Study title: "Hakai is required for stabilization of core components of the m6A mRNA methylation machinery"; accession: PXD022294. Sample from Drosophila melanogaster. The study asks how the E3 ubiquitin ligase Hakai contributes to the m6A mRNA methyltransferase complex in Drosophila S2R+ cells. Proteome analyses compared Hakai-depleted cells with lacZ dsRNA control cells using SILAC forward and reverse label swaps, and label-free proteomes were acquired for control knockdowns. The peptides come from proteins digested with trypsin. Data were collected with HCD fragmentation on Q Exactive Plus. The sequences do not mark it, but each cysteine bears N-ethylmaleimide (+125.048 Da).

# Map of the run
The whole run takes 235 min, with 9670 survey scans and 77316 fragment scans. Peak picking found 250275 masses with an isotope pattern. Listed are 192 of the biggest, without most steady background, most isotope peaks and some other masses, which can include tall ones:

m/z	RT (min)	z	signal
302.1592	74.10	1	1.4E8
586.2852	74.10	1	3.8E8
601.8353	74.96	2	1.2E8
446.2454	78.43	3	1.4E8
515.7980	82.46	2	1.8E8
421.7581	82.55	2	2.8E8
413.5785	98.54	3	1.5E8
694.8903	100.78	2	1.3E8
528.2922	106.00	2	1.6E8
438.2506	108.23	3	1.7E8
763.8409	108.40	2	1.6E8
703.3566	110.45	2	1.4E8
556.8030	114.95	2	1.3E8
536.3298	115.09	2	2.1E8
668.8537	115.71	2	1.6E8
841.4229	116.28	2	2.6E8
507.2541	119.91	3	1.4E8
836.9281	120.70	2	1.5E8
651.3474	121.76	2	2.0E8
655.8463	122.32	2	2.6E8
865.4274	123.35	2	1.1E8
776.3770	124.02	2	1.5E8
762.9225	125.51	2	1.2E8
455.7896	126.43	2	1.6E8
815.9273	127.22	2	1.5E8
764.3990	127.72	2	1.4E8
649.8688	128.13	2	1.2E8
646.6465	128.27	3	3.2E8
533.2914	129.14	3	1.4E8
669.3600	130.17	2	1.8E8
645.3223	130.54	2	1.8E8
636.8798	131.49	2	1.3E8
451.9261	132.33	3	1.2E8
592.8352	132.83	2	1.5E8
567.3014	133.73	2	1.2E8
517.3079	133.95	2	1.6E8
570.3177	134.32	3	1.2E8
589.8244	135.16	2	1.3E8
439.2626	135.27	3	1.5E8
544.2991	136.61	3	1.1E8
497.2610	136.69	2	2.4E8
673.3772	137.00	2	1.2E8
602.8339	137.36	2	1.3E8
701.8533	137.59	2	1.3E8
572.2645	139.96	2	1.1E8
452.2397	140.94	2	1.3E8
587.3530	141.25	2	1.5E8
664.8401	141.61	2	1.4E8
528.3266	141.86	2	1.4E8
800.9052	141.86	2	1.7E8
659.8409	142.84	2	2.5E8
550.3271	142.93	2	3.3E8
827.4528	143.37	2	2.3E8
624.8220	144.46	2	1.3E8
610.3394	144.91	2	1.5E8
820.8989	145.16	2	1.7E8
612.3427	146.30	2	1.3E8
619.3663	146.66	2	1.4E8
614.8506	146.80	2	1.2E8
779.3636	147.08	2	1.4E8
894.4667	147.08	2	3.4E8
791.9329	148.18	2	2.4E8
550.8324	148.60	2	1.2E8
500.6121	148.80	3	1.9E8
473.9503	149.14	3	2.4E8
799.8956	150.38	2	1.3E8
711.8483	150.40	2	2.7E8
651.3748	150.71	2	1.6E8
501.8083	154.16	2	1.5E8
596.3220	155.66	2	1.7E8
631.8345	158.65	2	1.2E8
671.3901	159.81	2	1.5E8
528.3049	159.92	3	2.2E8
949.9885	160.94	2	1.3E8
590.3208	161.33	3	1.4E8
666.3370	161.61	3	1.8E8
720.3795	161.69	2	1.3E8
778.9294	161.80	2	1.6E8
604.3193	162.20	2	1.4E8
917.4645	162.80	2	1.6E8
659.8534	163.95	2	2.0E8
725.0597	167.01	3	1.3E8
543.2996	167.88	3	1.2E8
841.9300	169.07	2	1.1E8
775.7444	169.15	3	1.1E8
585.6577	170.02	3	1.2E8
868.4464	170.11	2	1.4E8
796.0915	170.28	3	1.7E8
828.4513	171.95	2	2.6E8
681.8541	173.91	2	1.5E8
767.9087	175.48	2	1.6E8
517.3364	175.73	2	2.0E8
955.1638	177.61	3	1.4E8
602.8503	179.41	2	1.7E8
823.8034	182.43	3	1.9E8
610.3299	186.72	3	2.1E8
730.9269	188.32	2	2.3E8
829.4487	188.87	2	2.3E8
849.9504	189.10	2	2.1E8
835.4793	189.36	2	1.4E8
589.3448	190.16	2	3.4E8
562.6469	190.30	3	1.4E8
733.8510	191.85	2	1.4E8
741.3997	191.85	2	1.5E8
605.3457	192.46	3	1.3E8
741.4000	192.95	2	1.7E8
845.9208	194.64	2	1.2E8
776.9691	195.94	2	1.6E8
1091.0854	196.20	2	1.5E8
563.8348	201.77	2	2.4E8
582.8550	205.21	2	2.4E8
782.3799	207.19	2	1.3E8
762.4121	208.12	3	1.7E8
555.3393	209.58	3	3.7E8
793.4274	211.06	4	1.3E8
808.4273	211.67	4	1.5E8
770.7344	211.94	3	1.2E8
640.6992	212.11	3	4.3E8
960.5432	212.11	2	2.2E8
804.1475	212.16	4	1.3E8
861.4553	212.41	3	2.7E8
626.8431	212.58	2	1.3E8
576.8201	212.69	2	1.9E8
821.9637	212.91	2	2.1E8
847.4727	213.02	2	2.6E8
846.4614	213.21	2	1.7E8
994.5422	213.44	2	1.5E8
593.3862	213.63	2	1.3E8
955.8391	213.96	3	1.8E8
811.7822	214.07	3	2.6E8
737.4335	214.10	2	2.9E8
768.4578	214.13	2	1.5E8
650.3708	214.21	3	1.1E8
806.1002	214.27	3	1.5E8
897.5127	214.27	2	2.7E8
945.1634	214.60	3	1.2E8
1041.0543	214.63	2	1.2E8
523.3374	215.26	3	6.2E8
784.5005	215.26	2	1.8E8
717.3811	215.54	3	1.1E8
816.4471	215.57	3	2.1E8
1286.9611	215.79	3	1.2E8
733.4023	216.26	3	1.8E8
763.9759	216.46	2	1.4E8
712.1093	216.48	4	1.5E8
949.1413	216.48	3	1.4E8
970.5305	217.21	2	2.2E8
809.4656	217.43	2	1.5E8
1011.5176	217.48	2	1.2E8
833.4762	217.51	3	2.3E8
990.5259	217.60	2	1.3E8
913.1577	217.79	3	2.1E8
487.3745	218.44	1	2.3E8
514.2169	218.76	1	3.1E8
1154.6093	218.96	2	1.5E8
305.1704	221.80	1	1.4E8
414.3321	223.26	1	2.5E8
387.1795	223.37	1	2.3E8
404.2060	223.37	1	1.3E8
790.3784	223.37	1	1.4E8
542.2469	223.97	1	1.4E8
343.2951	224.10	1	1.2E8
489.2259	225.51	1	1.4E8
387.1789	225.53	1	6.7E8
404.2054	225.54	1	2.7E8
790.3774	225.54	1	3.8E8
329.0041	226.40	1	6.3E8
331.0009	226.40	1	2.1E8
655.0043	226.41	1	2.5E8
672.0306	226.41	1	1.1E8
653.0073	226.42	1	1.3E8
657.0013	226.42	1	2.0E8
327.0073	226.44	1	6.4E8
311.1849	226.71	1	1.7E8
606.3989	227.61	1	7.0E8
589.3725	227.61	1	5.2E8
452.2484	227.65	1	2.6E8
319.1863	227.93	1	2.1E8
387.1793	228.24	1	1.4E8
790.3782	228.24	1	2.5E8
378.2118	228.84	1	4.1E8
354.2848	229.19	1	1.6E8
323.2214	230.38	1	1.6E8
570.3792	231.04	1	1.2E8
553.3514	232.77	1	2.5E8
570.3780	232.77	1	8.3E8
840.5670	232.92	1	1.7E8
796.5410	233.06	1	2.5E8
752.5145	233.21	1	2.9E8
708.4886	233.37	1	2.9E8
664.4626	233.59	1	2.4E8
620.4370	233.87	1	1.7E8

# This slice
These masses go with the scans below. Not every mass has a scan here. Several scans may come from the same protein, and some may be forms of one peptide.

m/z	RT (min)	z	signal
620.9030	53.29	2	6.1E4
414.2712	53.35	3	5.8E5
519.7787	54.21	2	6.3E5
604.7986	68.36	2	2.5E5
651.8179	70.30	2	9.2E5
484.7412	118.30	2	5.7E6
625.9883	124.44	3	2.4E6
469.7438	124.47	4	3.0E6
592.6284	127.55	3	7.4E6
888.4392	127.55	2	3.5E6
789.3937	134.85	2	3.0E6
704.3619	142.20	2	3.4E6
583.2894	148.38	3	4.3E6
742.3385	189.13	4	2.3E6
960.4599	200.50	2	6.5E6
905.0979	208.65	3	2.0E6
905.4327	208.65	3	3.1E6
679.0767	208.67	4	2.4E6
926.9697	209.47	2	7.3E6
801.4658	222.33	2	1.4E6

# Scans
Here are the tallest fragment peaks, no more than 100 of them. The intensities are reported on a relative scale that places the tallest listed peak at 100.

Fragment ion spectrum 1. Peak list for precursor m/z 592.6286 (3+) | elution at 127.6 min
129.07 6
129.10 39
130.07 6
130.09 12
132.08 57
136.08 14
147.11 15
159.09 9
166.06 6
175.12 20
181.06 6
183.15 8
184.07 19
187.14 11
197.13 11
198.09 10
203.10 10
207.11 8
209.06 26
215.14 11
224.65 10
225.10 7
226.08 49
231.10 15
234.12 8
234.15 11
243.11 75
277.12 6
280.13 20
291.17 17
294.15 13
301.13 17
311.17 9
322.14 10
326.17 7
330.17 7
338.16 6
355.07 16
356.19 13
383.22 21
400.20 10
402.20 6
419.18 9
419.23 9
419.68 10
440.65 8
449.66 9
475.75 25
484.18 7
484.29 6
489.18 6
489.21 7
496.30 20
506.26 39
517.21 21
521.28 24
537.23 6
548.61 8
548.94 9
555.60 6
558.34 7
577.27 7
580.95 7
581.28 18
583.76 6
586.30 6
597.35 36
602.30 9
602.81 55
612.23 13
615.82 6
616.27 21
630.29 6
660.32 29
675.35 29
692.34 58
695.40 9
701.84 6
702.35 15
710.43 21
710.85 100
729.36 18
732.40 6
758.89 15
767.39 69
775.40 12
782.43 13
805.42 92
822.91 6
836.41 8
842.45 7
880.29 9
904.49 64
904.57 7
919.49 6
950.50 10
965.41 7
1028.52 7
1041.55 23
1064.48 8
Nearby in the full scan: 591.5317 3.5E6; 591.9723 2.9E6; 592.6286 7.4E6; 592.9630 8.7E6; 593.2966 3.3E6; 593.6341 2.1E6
Top candidate: NQITDYHVLWSQGSK
Probability: 99%
Protein: Rho GTPase-activating protein 190 (RhoGAPp190, Q9VX32)
Peak annotations:
  129.10 y1-H2O
  130.09 y1-NH3
  136.08 imm. Y
  147.11 y1
  159.09 imm. W
  187.14 int IT-CO
  197.13 int IT-H2O
  215.14 int IT
  225.10 b2-H2O
  226.08 b2-NH3
  234.15 y2
  243.11 b2
  291.17 y3
  301.13 int YH
  330.17 int ITD
  338.16 y6-NH3^2+
  356.19 b3
  400.20 int YHV
  402.20 y4-NH3
  419.23 y4
  506.26 y5
  517.21 int TDYH
  521.28 y9^2+
  602.81 y10^2+
  660.32 y11^2+
  692.34 y6
  701.84 y12-H2O^2+
  710.85 y12^2+
  767.39 y13^2+
  805.42 y7
  822.91 y14-NH3^2+
  904.49 y8
  1041.55 y9
Probably co-isolated: TEFKECTVLTIAHR, 3+, precursor 591.64. Ions: y1 175.12, b2 231.10, y3 383.22, y4 496.30, y5 597.35, y6 710.43

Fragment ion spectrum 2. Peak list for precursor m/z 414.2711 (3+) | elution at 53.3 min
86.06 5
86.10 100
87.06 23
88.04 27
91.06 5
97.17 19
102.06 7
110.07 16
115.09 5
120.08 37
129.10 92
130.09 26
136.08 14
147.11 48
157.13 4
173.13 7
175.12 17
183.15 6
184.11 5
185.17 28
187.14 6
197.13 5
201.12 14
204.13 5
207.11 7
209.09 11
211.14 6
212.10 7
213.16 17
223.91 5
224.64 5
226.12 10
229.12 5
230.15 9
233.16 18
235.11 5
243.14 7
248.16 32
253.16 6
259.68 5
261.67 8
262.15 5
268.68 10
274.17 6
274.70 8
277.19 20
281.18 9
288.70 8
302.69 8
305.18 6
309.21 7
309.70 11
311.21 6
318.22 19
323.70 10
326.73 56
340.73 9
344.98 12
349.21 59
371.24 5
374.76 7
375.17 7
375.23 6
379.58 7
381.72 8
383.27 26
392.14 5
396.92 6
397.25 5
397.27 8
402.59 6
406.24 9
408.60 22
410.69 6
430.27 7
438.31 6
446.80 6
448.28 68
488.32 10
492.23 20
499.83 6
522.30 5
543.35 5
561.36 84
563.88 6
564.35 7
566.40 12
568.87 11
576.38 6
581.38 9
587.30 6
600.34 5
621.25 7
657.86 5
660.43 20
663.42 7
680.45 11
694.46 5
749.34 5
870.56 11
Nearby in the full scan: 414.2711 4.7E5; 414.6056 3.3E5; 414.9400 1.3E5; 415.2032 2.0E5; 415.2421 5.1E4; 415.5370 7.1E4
Top candidate: NKKPLVLVTTK
Probability: 99%
Protein: Rho GTPase-activating protein 190 (RhoGAPp190, Q9VX32)
Peak annotations:
  86.10 imm. L/I
  87.06 a1
  129.10 y1-H2O
  130.09 y1-NH3
  147.11 y1
  173.13 int VT-CO
  183.15 int PL-CO
  185.17 int LV-CO
  201.12 int VT
  211.14 int PL
  213.16 int LV
  224.64 y4^2+
  226.12 b2-NH3
  230.15 y2-H2O
  243.14 b2
  248.16 y2
  281.18 y5^2+
  340.73 b6^2+
  349.21 y3
  371.24 b3
  397.27 b7^2+
  408.60 precursor-NH3^3+
  430.27 y4-H2O
  438.31 int KPLV
  446.80 b8^2+
  448.28 y4
  488.32 b9-H2O^2+
  499.83 y9^2+
  543.35 y5-H2O
  561.36 y5
  563.88 y10^2+
  564.35 b5-NH3
  581.38 b5
  660.43 y6
  663.42 b6-NH3
  680.45 b6
  870.56 y8

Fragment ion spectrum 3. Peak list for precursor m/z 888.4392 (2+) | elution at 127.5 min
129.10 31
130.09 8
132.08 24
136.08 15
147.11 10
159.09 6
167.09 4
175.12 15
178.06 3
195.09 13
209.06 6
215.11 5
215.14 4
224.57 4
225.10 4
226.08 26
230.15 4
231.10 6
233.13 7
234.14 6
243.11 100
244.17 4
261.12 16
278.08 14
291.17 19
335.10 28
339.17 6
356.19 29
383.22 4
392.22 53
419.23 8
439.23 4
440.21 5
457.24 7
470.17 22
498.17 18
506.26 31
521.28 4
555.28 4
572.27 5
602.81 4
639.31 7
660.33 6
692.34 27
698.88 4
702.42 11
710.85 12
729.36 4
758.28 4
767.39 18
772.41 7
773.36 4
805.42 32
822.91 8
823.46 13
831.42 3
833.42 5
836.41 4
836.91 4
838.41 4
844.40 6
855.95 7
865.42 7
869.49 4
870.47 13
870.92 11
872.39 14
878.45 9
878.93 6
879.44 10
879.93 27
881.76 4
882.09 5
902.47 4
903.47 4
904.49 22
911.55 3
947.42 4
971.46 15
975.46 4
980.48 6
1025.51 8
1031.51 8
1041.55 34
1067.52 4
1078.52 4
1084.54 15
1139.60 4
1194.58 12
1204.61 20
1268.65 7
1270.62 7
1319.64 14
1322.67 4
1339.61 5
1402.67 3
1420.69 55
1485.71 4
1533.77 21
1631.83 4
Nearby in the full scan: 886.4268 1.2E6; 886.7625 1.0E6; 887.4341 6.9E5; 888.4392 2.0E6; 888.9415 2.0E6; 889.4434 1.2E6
Same neutral mass as scan 1, at another charge and at about the same time. The peaks in common include that scan's y7, y8, y9, y9^2+, y10^2+, y11^2+, y12^2+ and y13^2+.
Top candidate: NQITDYHVLWSQGSK
Probability: 99%
Protein: Rho GTPase-activating protein 190 (RhoGAPp190, Q9VX32)
Peak annotations:
  129.10 y1-H2O
  130.09 y1-NH3
  136.08 imm. Y
  147.11 y1
  159.09 imm. W
  215.11 a2
  215.14 int IT
  225.10 b2-H2O
  226.08 b2-NH3
  234.14 y2
  243.11 b2
  291.17 y3
  339.17 b3-NH3
  356.19 b3
  419.23 y4
  439.23 b4-H2O
  440.21 b4-NH3
  457.24 b4
  506.26 y5
  521.28 y9^2+
  572.27 b5
  602.81 y10^2+
  660.33 y11^2+
  692.34 y6
  710.85 y12^2+
  767.39 y13^2+
  805.42 y7
  822.91 y14-NH3^2+
  831.42 y14^2+
  872.39 b7
  879.44 precursor-H2O^2+
  879.93 precursor-NH3^2+
  904.49 y8
  971.46 b8
  1041.55 y9
  1067.52 b9-NH3
  1084.54 b9
  1204.61 y10
  1270.62 b10
  1319.64 y11
  1402.67 y12-H2O
  1420.69 y12
  1485.71 b12
  1533.77 y13

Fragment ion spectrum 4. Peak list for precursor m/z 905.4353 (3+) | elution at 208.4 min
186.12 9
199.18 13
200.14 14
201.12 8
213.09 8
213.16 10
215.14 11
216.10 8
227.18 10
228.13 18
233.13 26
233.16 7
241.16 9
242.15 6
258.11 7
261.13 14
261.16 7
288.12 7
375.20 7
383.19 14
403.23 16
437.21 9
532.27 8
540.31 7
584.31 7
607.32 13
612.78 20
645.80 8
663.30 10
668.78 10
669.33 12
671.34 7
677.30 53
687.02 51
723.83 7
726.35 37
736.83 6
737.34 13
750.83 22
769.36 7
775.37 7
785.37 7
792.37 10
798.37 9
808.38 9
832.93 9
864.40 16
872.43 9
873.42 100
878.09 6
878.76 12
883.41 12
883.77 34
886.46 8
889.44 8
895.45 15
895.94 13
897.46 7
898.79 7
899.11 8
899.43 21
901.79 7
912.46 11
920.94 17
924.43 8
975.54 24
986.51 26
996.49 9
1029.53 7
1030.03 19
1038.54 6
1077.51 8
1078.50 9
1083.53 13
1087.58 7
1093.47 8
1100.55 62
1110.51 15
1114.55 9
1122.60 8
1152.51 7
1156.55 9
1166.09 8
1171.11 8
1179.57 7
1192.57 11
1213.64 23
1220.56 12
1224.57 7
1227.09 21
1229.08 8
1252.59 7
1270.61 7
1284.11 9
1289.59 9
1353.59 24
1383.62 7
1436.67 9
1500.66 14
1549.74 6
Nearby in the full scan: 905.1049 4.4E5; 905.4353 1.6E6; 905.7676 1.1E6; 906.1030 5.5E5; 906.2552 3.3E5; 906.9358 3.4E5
Top candidate: M(ox)LSQYREWNEFLNIFGHEAGQK selected as M+1
Probability: 99%
Protein: Rho GTPase-activating protein 190 (RhoGAPp190, Q9VX32)
Peak annotations:
  200.14 int LN-CO
  201.12 int LS
  216.10 int SQ
  228.13 int LN
  233.13 a2
  233.16 int FL-CO
  258.11 int EAG
  261.13 b2
  261.16 int FL
  375.20 int FLN
  403.23 y4
  437.21 y8^2+
  532.27 y5
  607.32 y11^2+
  612.78 b9^2+
  668.78 b10-NH3^2+
  669.33 y6
  677.30 b10^2+
  726.35 y7
  750.83 b11^2+
  798.37 b12-H2O^2+
  864.40 b13^2+
  873.42 y8
  883.77 precursor-CH4SO^3+
  899.11 precursor-H2O^3+
  899.43 precursor-NH3^3+
  920.94 b14^2+
  924.43 b7
  986.51 y9
  1083.53 y10-NH3
  1093.47 b8-NH3
  1100.55 y10
  1110.51 b8
  1213.64 y11
  1227.09 y20^2+
  1289.59 b10-CH4SO
  1353.59 b10
  1436.67 b11-CH4SO
  1500.66 b11
  1549.74 b12-CH4SO

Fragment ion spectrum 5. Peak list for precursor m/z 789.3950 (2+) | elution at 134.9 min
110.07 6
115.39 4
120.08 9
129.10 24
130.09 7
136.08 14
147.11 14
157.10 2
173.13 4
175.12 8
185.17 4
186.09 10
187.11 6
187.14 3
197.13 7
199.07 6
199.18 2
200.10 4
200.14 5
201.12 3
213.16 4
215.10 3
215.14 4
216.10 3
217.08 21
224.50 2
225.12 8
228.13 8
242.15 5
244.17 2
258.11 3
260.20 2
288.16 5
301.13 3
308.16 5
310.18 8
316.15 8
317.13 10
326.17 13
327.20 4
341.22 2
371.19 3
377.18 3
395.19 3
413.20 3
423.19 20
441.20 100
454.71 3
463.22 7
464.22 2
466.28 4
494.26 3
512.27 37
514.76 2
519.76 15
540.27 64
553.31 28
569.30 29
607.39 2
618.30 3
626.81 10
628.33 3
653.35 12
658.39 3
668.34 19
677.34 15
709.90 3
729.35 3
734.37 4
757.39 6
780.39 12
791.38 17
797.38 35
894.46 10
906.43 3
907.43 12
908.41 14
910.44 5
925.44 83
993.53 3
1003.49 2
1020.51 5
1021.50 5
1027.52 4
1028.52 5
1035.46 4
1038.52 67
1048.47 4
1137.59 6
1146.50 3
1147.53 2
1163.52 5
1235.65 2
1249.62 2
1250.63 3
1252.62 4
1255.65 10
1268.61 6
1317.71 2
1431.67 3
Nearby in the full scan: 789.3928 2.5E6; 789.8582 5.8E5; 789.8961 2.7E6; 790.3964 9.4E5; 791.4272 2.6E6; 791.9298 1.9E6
Top candidate: (pyro)-QITDVIQEDSRYK
Probability: 99%
Protein: Rho GTPase-activating protein 190 (RhoGAPp190, Q9VX32)
Peak annotations:
  129.10 y1-H2O
  130.09 y1-NH3
  136.08 imm. Y
  147.11 y1
  185.17 int VI-CO
  187.11 int DV-CO
  187.14 int IT-CO
  197.13 a2
  199.07 int TD-H2O
  213.16 int VI
  215.10 int DV
  215.14 int IT
  217.08 int TD
  225.12 b2
  242.15 int IQ
  258.11 int QE
  308.16 b3-H2O
  310.18 y2
  316.15 int TDV
  326.17 b3
  341.22 int VIQ
  371.19 int IQE
  413.20 a4
  423.19 b4-H2O
  441.20 b4
  454.71 y7-NH3^2+
  463.22 y7^2+
  466.28 y3
  512.27 a5
  519.76 y8^2+
  540.27 b5
  553.31 y4
  569.30 y9^2+
  618.30 y10-NH3^2+
  626.81 y10^2+
  653.35 b6
  668.34 y5
  677.34 y11^2+
  780.39 precursor-H2O^2+
  797.38 y6
  907.43 y7-H2O
  908.41 y7-NH3
  925.44 y7
  1020.51 y8-H2O
  1021.50 y8-NH3
  1038.52 y8
  1137.59 y9
  1252.62 y10
  1268.61 b11
  1431.67 b12

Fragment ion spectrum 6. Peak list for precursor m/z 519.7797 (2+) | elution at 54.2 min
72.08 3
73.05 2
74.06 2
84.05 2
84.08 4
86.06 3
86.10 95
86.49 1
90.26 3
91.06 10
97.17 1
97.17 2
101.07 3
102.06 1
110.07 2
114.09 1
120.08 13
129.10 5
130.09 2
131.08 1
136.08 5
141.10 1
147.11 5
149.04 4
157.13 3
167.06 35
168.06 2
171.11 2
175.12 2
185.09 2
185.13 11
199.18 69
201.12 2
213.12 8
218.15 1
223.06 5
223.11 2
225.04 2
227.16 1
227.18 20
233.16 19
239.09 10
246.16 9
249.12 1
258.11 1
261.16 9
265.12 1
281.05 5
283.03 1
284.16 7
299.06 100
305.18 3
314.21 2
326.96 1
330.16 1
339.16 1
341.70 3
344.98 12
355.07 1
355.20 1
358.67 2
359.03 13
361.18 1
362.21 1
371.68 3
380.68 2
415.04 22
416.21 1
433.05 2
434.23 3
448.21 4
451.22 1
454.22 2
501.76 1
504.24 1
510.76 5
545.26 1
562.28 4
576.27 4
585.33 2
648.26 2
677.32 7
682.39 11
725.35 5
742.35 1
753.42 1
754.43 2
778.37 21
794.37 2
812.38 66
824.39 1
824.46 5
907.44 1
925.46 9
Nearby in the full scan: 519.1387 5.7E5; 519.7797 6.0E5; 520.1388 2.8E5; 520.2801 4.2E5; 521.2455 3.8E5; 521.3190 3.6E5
Top candidate: IISYQESAK
Probability: 90%
Protein: Rho GTPase-activating protein 190 (RhoGAPp190, Q9VX32)
Peak annotations:
  84.05 imm. E-H2O
  84.08 imm. K-NH3
  86.10 imm. L/I
  101.07 imm. Q
  102.06 imm. E
  129.10 y1-H2O
  130.09 y1-NH3
  136.08 imm. Y
  147.11 y1
  199.18 a2
  201.12 y2-NH3
  218.15 y2
  227.18 b2
  258.11 int QE
  305.18 y3
  314.21 b3
  416.21 y4-H2O
  434.23 y4
  545.26 y5-NH3
  562.28 y5
  725.35 y6
  794.37 y7-H2O
  812.38 y7
  925.46 y8

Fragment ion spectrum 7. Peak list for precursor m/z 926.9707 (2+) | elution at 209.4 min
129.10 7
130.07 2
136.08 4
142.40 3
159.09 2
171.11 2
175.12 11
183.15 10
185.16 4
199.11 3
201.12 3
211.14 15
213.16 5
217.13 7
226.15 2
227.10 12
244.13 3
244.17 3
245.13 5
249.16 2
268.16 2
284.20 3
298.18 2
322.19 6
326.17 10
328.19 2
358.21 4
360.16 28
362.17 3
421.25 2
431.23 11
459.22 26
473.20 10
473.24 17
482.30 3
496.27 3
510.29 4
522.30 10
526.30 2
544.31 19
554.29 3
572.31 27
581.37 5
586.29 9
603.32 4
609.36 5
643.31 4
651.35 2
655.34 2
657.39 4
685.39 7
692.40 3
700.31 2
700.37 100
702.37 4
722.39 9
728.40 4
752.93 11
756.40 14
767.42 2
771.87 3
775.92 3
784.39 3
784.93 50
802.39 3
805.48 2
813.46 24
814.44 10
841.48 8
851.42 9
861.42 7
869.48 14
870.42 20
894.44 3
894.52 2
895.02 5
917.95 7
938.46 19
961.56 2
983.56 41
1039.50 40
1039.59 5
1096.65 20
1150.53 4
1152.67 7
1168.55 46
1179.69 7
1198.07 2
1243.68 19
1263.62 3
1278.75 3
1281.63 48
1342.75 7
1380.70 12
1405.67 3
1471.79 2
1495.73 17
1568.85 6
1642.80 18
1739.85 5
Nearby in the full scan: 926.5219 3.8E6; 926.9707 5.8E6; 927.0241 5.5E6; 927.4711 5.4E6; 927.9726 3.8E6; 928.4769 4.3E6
Top candidate: IPFDVLETSEAETVFR
Probability: 99%
Protein: Rho GTPase-activating protein 190 (RhoGAPp190, Q9VX32)
Peak annotations:
  175.12 y1
  183.15 a2
  211.14 b2
  322.19 y2
  328.19 int DVL
  358.21 b3
  360.16 int PFD
  362.17 int FDV
  421.25 y3
  459.22 int PFDV
  473.24 b4
  522.30 y4
  544.31 a5
  554.29 b5-H2O
  572.31 b5
  651.35 y5
  657.39 a6
  685.39 b6
  722.39 y6
  814.44 b7
  851.42 y7
  861.42 y15-H2O^2+
  870.42 y15^2+
  938.46 y8
  1039.50 y9
  1150.53 y10-H2O
  1168.55 y10
  1263.62 y11-H2O
  1281.63 y11
  1380.70 y12
  1495.73 y13
  1642.80 y14
  1739.85 y15
Probably co-isolated: LGLPEVM(ox)LGLLPGGGGTVR, 2+, precursor 926.52. Ions: b2 171.11, b3 284.20, b5 510.29, y7 603.32, b6 609.36, y8 700.37, b7 756.40, y9 813.46, b8 869.48, y11 983.56, b10 1039.59, y12 1096.65, b11 1152.67, y13 1243.68, y14 1342.75, y15 1471.79, y16 1568.85

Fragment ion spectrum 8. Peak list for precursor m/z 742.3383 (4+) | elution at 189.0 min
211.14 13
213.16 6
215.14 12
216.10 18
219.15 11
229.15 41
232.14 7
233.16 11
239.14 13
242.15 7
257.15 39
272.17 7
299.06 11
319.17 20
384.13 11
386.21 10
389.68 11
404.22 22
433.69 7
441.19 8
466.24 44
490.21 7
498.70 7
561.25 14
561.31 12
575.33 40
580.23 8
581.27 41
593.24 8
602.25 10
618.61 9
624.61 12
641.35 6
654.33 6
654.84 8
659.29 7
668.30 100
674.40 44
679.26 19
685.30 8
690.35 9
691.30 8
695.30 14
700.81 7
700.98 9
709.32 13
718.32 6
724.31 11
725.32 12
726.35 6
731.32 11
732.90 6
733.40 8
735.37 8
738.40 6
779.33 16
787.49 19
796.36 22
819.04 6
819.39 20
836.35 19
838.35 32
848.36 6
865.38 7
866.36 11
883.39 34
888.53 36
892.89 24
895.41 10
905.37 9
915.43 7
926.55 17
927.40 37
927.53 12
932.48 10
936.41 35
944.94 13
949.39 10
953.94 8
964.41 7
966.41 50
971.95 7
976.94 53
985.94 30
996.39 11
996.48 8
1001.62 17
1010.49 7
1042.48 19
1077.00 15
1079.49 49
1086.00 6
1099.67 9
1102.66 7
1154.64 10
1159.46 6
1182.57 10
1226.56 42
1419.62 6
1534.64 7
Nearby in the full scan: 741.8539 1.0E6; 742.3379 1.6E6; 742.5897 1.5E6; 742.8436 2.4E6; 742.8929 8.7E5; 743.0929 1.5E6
Top candidate: FM(ox)RPM(ox)ADDYFIDHISVLSQSDFSGR
Probability: 99%
Protein: Rho GTPase-activating protein 190 (RhoGAPp190, Q9VX32)
Peak annotations:
  213.16 int VL
  216.10 int SQ
  232.14 y2
  319.17 y3
  389.68 y7-H2O^2+
  433.69 y8-NH3^2+
  441.19 b7^2+
  466.24 y4
  498.70 b8^2+
  580.23 b9^2+
  581.27 y5
  624.61 b15^3+
  668.30 y6
  695.30 b5
  779.33 y7-NH3
  796.36 y7
  836.35 b13^2+
  865.38 y8-H2O
  866.36 y8-NH3
  883.39 y8
  892.89 b14^2+
  927.40 b15-H2O^2+
  936.41 b15^2+
  976.94 b16-H2O^2+
  985.94 b16^2+
  996.39 b8
  996.48 y9
  1042.48 b17^2+
  1077.00 b18-H2O^2+
  1086.00 b18^2+
  1159.46 b9
  1182.57 y11
  1419.62 b11
  1534.64 b12

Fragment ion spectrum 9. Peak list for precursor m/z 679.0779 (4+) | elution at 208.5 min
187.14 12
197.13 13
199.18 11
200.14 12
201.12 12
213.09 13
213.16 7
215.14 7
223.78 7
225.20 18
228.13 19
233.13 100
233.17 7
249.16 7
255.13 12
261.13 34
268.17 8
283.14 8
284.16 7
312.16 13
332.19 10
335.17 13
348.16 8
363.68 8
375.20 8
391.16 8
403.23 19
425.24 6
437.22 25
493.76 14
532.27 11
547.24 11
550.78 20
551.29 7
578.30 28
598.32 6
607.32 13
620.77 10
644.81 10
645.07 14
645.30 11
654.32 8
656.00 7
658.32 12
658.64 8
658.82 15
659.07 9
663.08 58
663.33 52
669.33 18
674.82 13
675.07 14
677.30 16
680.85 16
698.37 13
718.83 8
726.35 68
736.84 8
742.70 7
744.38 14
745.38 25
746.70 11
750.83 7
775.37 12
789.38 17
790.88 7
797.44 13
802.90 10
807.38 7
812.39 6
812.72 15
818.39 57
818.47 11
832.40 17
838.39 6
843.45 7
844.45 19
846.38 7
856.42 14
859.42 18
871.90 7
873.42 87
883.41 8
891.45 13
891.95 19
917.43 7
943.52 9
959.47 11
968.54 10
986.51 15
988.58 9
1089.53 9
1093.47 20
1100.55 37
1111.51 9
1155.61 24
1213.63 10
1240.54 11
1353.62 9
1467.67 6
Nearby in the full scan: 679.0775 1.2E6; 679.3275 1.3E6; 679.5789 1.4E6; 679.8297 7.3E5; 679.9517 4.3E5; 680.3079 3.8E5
Top candidate: M(ox)LSQYREWNEFLNIFGHEAGQK
Probability: 99%
Protein: Rho GTPase-activating protein 190 (RhoGAPp190, Q9VX32)
Peak annotations:
  197.13 b2-CH4SO
  200.14 int LN-CO
  201.12 int LS
  223.78 y6^3+
  228.13 int LN
  233.13 a2
  261.13 b2
  284.16 b3-CH4SO
  332.19 y3
  335.17 y6^2+
  348.16 b3
  363.68 y7^2+
  375.20 int FLN
  391.16 int NEF
  403.23 y4
  437.22 y8^2+
  493.76 y9^2+
  532.27 y5
  550.78 y10^2+
  598.32 y11-H2O^2+
  607.32 y11^2+
  663.08 precursor-CH4SO^4+
  663.33 precursor-CH4SO^4+ isotope
  669.33 y6
  674.82 precursor-NH3^4+
  675.07 precursor-NH3^4+ isotope
  677.30 b10^2+
  680.85 y12^2+
  726.35 y7
  746.70 y18^3+
  750.83 b11^2+
  789.38 y19^3+
  807.38 b12^2+
  818.39 y20^3+
  873.42 y8
  986.51 y9
  1093.47 b8-NH3
  1100.55 y10
  1213.63 y11

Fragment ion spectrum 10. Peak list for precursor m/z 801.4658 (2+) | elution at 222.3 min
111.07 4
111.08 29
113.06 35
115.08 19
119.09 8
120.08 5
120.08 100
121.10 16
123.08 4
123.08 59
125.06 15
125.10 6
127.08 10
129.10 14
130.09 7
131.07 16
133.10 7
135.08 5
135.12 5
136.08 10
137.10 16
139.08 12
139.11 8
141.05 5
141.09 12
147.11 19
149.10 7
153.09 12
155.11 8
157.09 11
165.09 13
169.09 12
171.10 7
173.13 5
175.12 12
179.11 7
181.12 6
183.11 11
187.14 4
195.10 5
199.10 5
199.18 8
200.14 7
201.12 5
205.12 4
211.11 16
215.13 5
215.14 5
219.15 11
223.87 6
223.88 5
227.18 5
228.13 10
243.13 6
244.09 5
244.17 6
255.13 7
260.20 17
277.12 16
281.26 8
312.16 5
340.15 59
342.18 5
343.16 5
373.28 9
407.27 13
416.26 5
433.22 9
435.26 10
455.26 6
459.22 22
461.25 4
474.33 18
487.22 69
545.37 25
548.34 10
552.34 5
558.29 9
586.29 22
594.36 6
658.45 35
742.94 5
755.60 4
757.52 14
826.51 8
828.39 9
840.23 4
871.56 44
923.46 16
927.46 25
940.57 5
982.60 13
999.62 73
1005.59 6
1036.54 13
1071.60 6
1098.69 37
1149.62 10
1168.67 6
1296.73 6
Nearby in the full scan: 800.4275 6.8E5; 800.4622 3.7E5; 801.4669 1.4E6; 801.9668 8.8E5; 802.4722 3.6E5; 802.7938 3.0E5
Top candidate: QVEFVQNVIATILK
Probability: 99%
Protein: Rho GTPase-activating protein 190 (RhoGAPp190, Q9VX32)
Peak annotations:
  120.08 imm. F
  129.10 y1-H2O
  130.09 y1-NH3
  147.11 y1
  187.14 int TI-CO
  199.18 int IL-CO
  200.14 a2
  211.11 b2-NH3
  215.14 int TI
  227.18 int IL
  228.13 b2
  260.20 y2
  277.12 int EF
  340.15 b3-NH3
  342.18 int VQN
  373.28 y3
  455.26 int QNVI
  474.33 y4
  487.22 b4-NH3
  545.37 y5
  586.29 b5-NH3
  658.45 y6
  757.52 y7
  828.39 b7-NH3
  871.56 y8
  927.46 b8-NH3
  982.60 y9-NH3
  999.62 y9
  1098.69 y10

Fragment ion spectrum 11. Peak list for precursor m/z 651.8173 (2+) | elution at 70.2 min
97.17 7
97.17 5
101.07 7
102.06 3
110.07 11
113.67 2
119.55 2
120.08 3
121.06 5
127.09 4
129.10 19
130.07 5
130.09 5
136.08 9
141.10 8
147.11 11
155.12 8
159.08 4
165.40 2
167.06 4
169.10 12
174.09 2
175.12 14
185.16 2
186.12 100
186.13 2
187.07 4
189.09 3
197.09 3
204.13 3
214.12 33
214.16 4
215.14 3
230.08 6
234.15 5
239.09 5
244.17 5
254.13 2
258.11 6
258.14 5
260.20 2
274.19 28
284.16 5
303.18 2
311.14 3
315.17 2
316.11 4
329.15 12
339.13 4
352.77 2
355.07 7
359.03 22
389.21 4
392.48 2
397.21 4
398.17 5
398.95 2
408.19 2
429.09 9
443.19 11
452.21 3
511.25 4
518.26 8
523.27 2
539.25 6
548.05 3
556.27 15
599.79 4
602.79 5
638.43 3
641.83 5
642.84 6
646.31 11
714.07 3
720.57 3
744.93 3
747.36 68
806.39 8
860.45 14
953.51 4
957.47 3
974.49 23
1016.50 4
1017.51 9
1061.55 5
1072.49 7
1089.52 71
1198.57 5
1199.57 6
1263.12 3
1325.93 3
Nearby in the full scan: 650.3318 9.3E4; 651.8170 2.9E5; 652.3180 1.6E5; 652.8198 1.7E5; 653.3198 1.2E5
Top candidate: NVDNITQEDVR
Probability: 99%
Protein: Rho GTPase-activating protein 190 (RhoGAPp190, Q9VX32)
Peak annotations:
  101.07 imm. Q
  102.06 imm. E
  175.12 y1
  186.12 a2
  197.09 b2-NH3
  214.12 b2
  215.14 int IT
  230.08 int DN
  258.11 int QE
  274.19 y2
  311.14 b3-H2O
  329.15 b3
  389.21 y3
  443.19 b4
  518.26 y4
  539.25 b5-NH3
  556.27 b5
  646.31 y5
  747.36 y6
  860.45 y7
  957.47 y8-NH3
  974.49 y8
  1072.49 y9-NH3
  1089.52 y9

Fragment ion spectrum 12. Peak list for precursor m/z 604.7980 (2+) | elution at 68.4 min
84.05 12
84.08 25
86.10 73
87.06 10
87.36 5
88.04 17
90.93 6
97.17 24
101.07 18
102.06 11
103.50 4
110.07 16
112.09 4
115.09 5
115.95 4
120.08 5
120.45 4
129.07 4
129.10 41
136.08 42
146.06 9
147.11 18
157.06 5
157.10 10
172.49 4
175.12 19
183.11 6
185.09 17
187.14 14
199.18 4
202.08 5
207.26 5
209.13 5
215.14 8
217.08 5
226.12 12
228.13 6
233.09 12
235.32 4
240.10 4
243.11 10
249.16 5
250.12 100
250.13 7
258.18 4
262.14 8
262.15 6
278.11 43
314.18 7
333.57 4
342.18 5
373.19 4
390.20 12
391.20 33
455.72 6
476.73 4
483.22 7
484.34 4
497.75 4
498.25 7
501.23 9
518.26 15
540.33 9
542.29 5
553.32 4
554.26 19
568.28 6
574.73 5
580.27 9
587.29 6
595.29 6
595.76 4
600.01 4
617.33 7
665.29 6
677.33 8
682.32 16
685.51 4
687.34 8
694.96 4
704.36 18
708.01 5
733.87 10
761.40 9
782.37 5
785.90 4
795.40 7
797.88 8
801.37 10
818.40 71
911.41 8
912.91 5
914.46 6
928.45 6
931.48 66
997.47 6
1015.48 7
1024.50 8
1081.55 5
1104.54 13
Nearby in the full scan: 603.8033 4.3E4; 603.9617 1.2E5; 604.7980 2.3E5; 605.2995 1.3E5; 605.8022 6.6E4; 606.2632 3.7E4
Top candidate: NYLNSVQQDK
Probability: 99%
Protein: Rho GTPase-activating protein 190 (RhoGAPp190, Q9VX32)
Peak annotations:
  84.05 imm. Q-NH3
  84.08 imm. K-NH3
  86.10 imm. L/I
  87.06 a1
  88.04 imm. D
  101.07 imm. Q
  129.10 y1-H2O
  136.08 imm. Y
  147.11 y1
  202.08 int NS
  228.13 int LN
  250.12 a2
  262.14 y2
  278.11 b2
  373.19 b3-H2O
  390.20 y3
  391.20 b3
  501.23 y4-NH3
  518.26 y4
  617.33 y5
  704.36 y6
  818.40 y7
  914.46 y8-NH3
  931.48 y8

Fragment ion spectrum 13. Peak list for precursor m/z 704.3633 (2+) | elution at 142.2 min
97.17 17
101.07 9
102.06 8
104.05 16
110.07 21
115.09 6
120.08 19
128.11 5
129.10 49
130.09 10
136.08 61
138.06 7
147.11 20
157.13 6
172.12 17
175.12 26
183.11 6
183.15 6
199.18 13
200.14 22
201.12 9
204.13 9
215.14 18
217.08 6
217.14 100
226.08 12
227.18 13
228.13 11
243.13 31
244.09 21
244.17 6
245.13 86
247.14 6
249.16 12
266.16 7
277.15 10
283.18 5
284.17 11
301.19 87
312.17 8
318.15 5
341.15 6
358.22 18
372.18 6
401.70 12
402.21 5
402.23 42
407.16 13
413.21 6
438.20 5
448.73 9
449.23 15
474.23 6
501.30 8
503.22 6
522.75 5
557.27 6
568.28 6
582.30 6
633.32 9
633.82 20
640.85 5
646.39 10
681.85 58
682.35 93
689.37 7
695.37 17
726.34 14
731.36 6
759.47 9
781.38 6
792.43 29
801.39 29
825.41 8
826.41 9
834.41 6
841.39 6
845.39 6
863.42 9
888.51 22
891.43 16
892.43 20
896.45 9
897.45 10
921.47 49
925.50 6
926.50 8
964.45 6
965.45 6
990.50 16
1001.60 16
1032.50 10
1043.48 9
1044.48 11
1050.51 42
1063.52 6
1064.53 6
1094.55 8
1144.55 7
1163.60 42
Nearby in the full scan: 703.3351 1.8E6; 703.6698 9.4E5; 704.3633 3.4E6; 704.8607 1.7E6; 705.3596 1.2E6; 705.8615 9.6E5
Top candidate: MLLEESGFVTPGK
Probability: 99%
Protein: Rho GTPase-activating protein 190 (RhoGAPp190, Q9VX32)
Peak annotations:
  102.06 imm. E
  104.05 imm. M
  120.08 imm. F
  129.10 y1-H2O
  130.09 y1-NH3
  147.11 y1
  204.13 y2
  217.14 a2
  245.13 b2
  283.18 y3-H2O
  301.19 y3
  358.22 b3
  372.18 int LEE
  402.23 y4
  501.30 y5
  582.30 y11^2+
  792.43 y8
  921.47 y9
  1032.50 y10-H2O
  1050.51 y10
  1163.60 y11

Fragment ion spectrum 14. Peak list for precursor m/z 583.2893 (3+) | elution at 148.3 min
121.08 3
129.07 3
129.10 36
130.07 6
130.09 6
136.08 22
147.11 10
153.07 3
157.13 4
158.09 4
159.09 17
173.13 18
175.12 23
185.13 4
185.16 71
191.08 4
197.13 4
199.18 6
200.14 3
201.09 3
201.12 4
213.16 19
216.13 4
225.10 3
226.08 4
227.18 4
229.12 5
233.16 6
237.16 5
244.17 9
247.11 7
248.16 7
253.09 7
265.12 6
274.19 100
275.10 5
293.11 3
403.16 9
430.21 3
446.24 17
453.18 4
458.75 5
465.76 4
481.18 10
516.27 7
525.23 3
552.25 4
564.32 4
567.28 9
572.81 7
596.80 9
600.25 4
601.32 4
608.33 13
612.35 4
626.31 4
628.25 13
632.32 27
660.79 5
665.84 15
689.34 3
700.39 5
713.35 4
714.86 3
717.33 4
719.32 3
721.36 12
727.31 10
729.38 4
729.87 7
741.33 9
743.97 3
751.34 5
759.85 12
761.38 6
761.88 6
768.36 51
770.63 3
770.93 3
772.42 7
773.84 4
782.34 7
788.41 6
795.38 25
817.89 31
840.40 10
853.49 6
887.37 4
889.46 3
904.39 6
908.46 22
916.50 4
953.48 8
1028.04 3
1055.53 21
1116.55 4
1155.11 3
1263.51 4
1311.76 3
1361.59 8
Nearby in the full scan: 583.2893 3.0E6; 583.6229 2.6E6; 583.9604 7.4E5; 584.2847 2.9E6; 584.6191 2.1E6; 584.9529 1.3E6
Top candidate: IVNNDHFLYWGDVR
Probability: 99%
Protein: Rho GTPase-activating protein 190 (RhoGAPp190, Q9VX32)
Peak annotations:
  136.08 imm. Y
  158.09 y1-NH3
  159.09 imm. W
  175.12 y1
  185.16 a2
  213.16 b2
  225.10 int DH-CO
  253.09 int DH
  274.19 y2
  446.24 y4
  481.18 int NNDH
  596.80 y9^2+
  632.32 y5
  759.85 y12-NH3^2+
  768.36 y12^2+
  795.38 y6
  817.89 y13^2+
  840.40 b7
  908.46 y7
  953.48 b8
  1055.53 y8
  1116.55 b9

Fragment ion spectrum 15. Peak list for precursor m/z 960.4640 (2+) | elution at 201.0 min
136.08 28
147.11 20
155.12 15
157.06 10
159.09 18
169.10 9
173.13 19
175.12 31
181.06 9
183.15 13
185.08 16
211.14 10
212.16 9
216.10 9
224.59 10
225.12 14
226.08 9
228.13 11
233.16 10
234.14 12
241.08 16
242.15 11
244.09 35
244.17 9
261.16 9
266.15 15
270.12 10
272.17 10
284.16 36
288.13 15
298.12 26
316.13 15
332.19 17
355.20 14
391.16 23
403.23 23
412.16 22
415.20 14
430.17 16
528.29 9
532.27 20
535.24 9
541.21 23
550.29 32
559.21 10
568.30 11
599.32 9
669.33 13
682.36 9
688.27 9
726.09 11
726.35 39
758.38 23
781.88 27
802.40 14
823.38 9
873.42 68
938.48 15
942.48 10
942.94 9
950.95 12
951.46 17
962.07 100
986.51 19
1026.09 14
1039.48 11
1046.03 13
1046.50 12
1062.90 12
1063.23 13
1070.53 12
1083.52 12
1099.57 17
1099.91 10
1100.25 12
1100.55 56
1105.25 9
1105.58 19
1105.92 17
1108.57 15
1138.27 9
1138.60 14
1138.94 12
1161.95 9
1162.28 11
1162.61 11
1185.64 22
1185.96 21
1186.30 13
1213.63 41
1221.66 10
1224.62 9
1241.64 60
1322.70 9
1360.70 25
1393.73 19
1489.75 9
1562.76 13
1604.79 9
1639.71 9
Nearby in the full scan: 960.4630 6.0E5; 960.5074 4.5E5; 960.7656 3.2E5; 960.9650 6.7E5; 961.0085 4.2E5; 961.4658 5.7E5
Top candidate: EWNEFLNIFGHEAGQK selected as M+1
Probability: 99%
Protein: Rho GTPase-activating protein 190 (RhoGAPp190, Q9VX32)
Peak annotations:
  147.11 y1
  159.09 imm. W
  288.13 a2
  298.12 b2-H2O
  316.13 b2
  332.19 y3
  391.16 int NEF
  403.23 y4
  412.16 b3-H2O
  430.17 b3
  532.27 y5
  541.21 b4-H2O
  559.21 b4
  669.33 y6
  688.27 b5-H2O
  726.35 y7
  802.40 y14^2+
  873.42 y8
  950.95 precursor-H2O^2+
  951.46 precursor-H2O^2+ isotope
  986.51 y9
  1046.50 b8
  1083.52 y10-NH3
  1100.55 y10
  1213.63 y11
  1360.70 y12
  1489.75 y13

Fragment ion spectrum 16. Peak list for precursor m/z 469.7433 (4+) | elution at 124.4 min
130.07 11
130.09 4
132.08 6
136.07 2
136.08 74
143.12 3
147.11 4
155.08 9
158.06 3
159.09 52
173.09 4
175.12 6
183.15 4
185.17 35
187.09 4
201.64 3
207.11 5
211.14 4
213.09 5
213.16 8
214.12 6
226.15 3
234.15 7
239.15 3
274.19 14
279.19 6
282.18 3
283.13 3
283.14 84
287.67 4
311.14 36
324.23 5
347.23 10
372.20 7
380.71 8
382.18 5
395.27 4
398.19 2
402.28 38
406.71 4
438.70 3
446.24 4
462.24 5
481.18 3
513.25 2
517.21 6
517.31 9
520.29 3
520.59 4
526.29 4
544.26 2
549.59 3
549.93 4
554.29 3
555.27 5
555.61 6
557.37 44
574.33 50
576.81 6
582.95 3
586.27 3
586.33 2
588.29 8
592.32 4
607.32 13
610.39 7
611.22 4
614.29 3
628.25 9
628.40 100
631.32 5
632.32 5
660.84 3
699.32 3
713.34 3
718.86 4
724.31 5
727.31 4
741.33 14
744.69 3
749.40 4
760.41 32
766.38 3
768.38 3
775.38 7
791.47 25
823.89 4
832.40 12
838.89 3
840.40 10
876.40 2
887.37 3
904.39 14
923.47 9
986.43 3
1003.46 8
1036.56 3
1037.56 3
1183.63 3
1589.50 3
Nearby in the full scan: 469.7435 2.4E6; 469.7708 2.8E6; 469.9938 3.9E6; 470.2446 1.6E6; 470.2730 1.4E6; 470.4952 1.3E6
Compared with scan 14, the neutral mass is about 128.10 Da heavier. Recurring here: that scan's b2 and b7. Shifted by that mass: that scan's y2 to 402.28 (y3 here), y4 to 574.33 (y5 here), y5 to 760.41 (y6 here), y6 to 923.47 (y7 here), y7 to 1036.56 (y8 here).
Top candidate: IVNNDHFLYWGDVRK
Probability: 99%
Protein: Rho GTPase-activating protein 190 (RhoGAPp190, Q9VX32)
Peak annotations:
  130.09 y1-NH3
  136.08 imm. Y
  147.11 y1
  159.09 imm. W
  185.17 a2
  201.64 y3^2+
  213.16 b2
  287.67 y5^2+
  372.20 y6-NH3^2+
  380.71 y6^2+
  402.28 y3
  462.24 y7^2+
  481.18 int NNDH
  513.25 int DHFL
  517.31 y4
  555.27 y13^3+
  555.61 y13^3+ isotope
  574.33 y5
  588.29 y14^3+
  592.32 y9^2+
  660.84 y10^2+
  760.41 y6
  766.38 y12-H2O^2+
  775.38 y12^2+
  823.89 y13-NH3^2+
  832.40 y13^2+
  840.40 b7
  923.47 y7
  1036.56 y8
  1037.56 y8 isotope
  1183.63 y9
Probably co-isolated: FYAPILSK, 2+, precursor 469.77. Ions: y2 234.15, b2 311.14, y3 347.23, b3 382.18, y5 557.37, y6 628.40, y7 791.47

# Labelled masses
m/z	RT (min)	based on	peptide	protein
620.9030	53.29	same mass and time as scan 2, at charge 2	NKKPLVLVTTK	RhoGAPp190
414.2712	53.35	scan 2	NKKPLVLVTTK	RhoGAPp190
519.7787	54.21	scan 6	IISYQESAK	RhoGAPp190
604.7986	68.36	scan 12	NYLNSVQQDK	RhoGAPp190
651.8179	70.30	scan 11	NVDNITQEDVR	RhoGAPp190
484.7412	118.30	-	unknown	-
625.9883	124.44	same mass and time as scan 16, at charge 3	IVNNDHFLYWGDVRK	RhoGAPp190
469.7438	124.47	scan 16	IVNNDHFLYWGDVRK	RhoGAPp190
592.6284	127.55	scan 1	NQITDYHVLWSQGSK	RhoGAPp190
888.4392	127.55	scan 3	NQITDYHVLWSQGSK	RhoGAPp190
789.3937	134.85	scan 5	(pyro)-QITDVIQEDSRYK	RhoGAPp190
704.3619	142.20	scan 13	MLLEESGFVTPGK	RhoGAPp190
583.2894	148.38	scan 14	IVNNDHFLYWGDVR	RhoGAPp190
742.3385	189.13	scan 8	FM(ox)RPM(ox)ADDYFIDHISVLSQSDFSGR	RhoGAPp190
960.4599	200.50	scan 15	EWNEFLNIFGHEAGQK selected as M+1	RhoGAPp190
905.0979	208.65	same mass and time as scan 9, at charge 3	M(ox)LSQYREWNEFLNIFGHEAGQK	RhoGAPp190
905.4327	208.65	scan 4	M(ox)LSQYREWNEFLNIFGHEAGQK selected as M+1	RhoGAPp190
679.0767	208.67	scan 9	M(ox)LSQYREWNEFLNIFGHEAGQK	RhoGAPp190
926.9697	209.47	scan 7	IPFDVLETSEAETVFR	RhoGAPp190
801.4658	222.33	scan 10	QVEFVQNVIATILK	RhoGAPp190

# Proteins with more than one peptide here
- Scans 1, 2, 3, 4, 5, 6, 7, 8, 9, 10, 11, 12, 13, 14, 15 and 16: 14 peptides of Rho GTPase-activating protein 190 (RhoGAPp190, Q9VX32). These scans cover residues 32-71, 167-191, 249-257, 276-312, 399-424, 435-447 and 505-528 of its 1561 residues.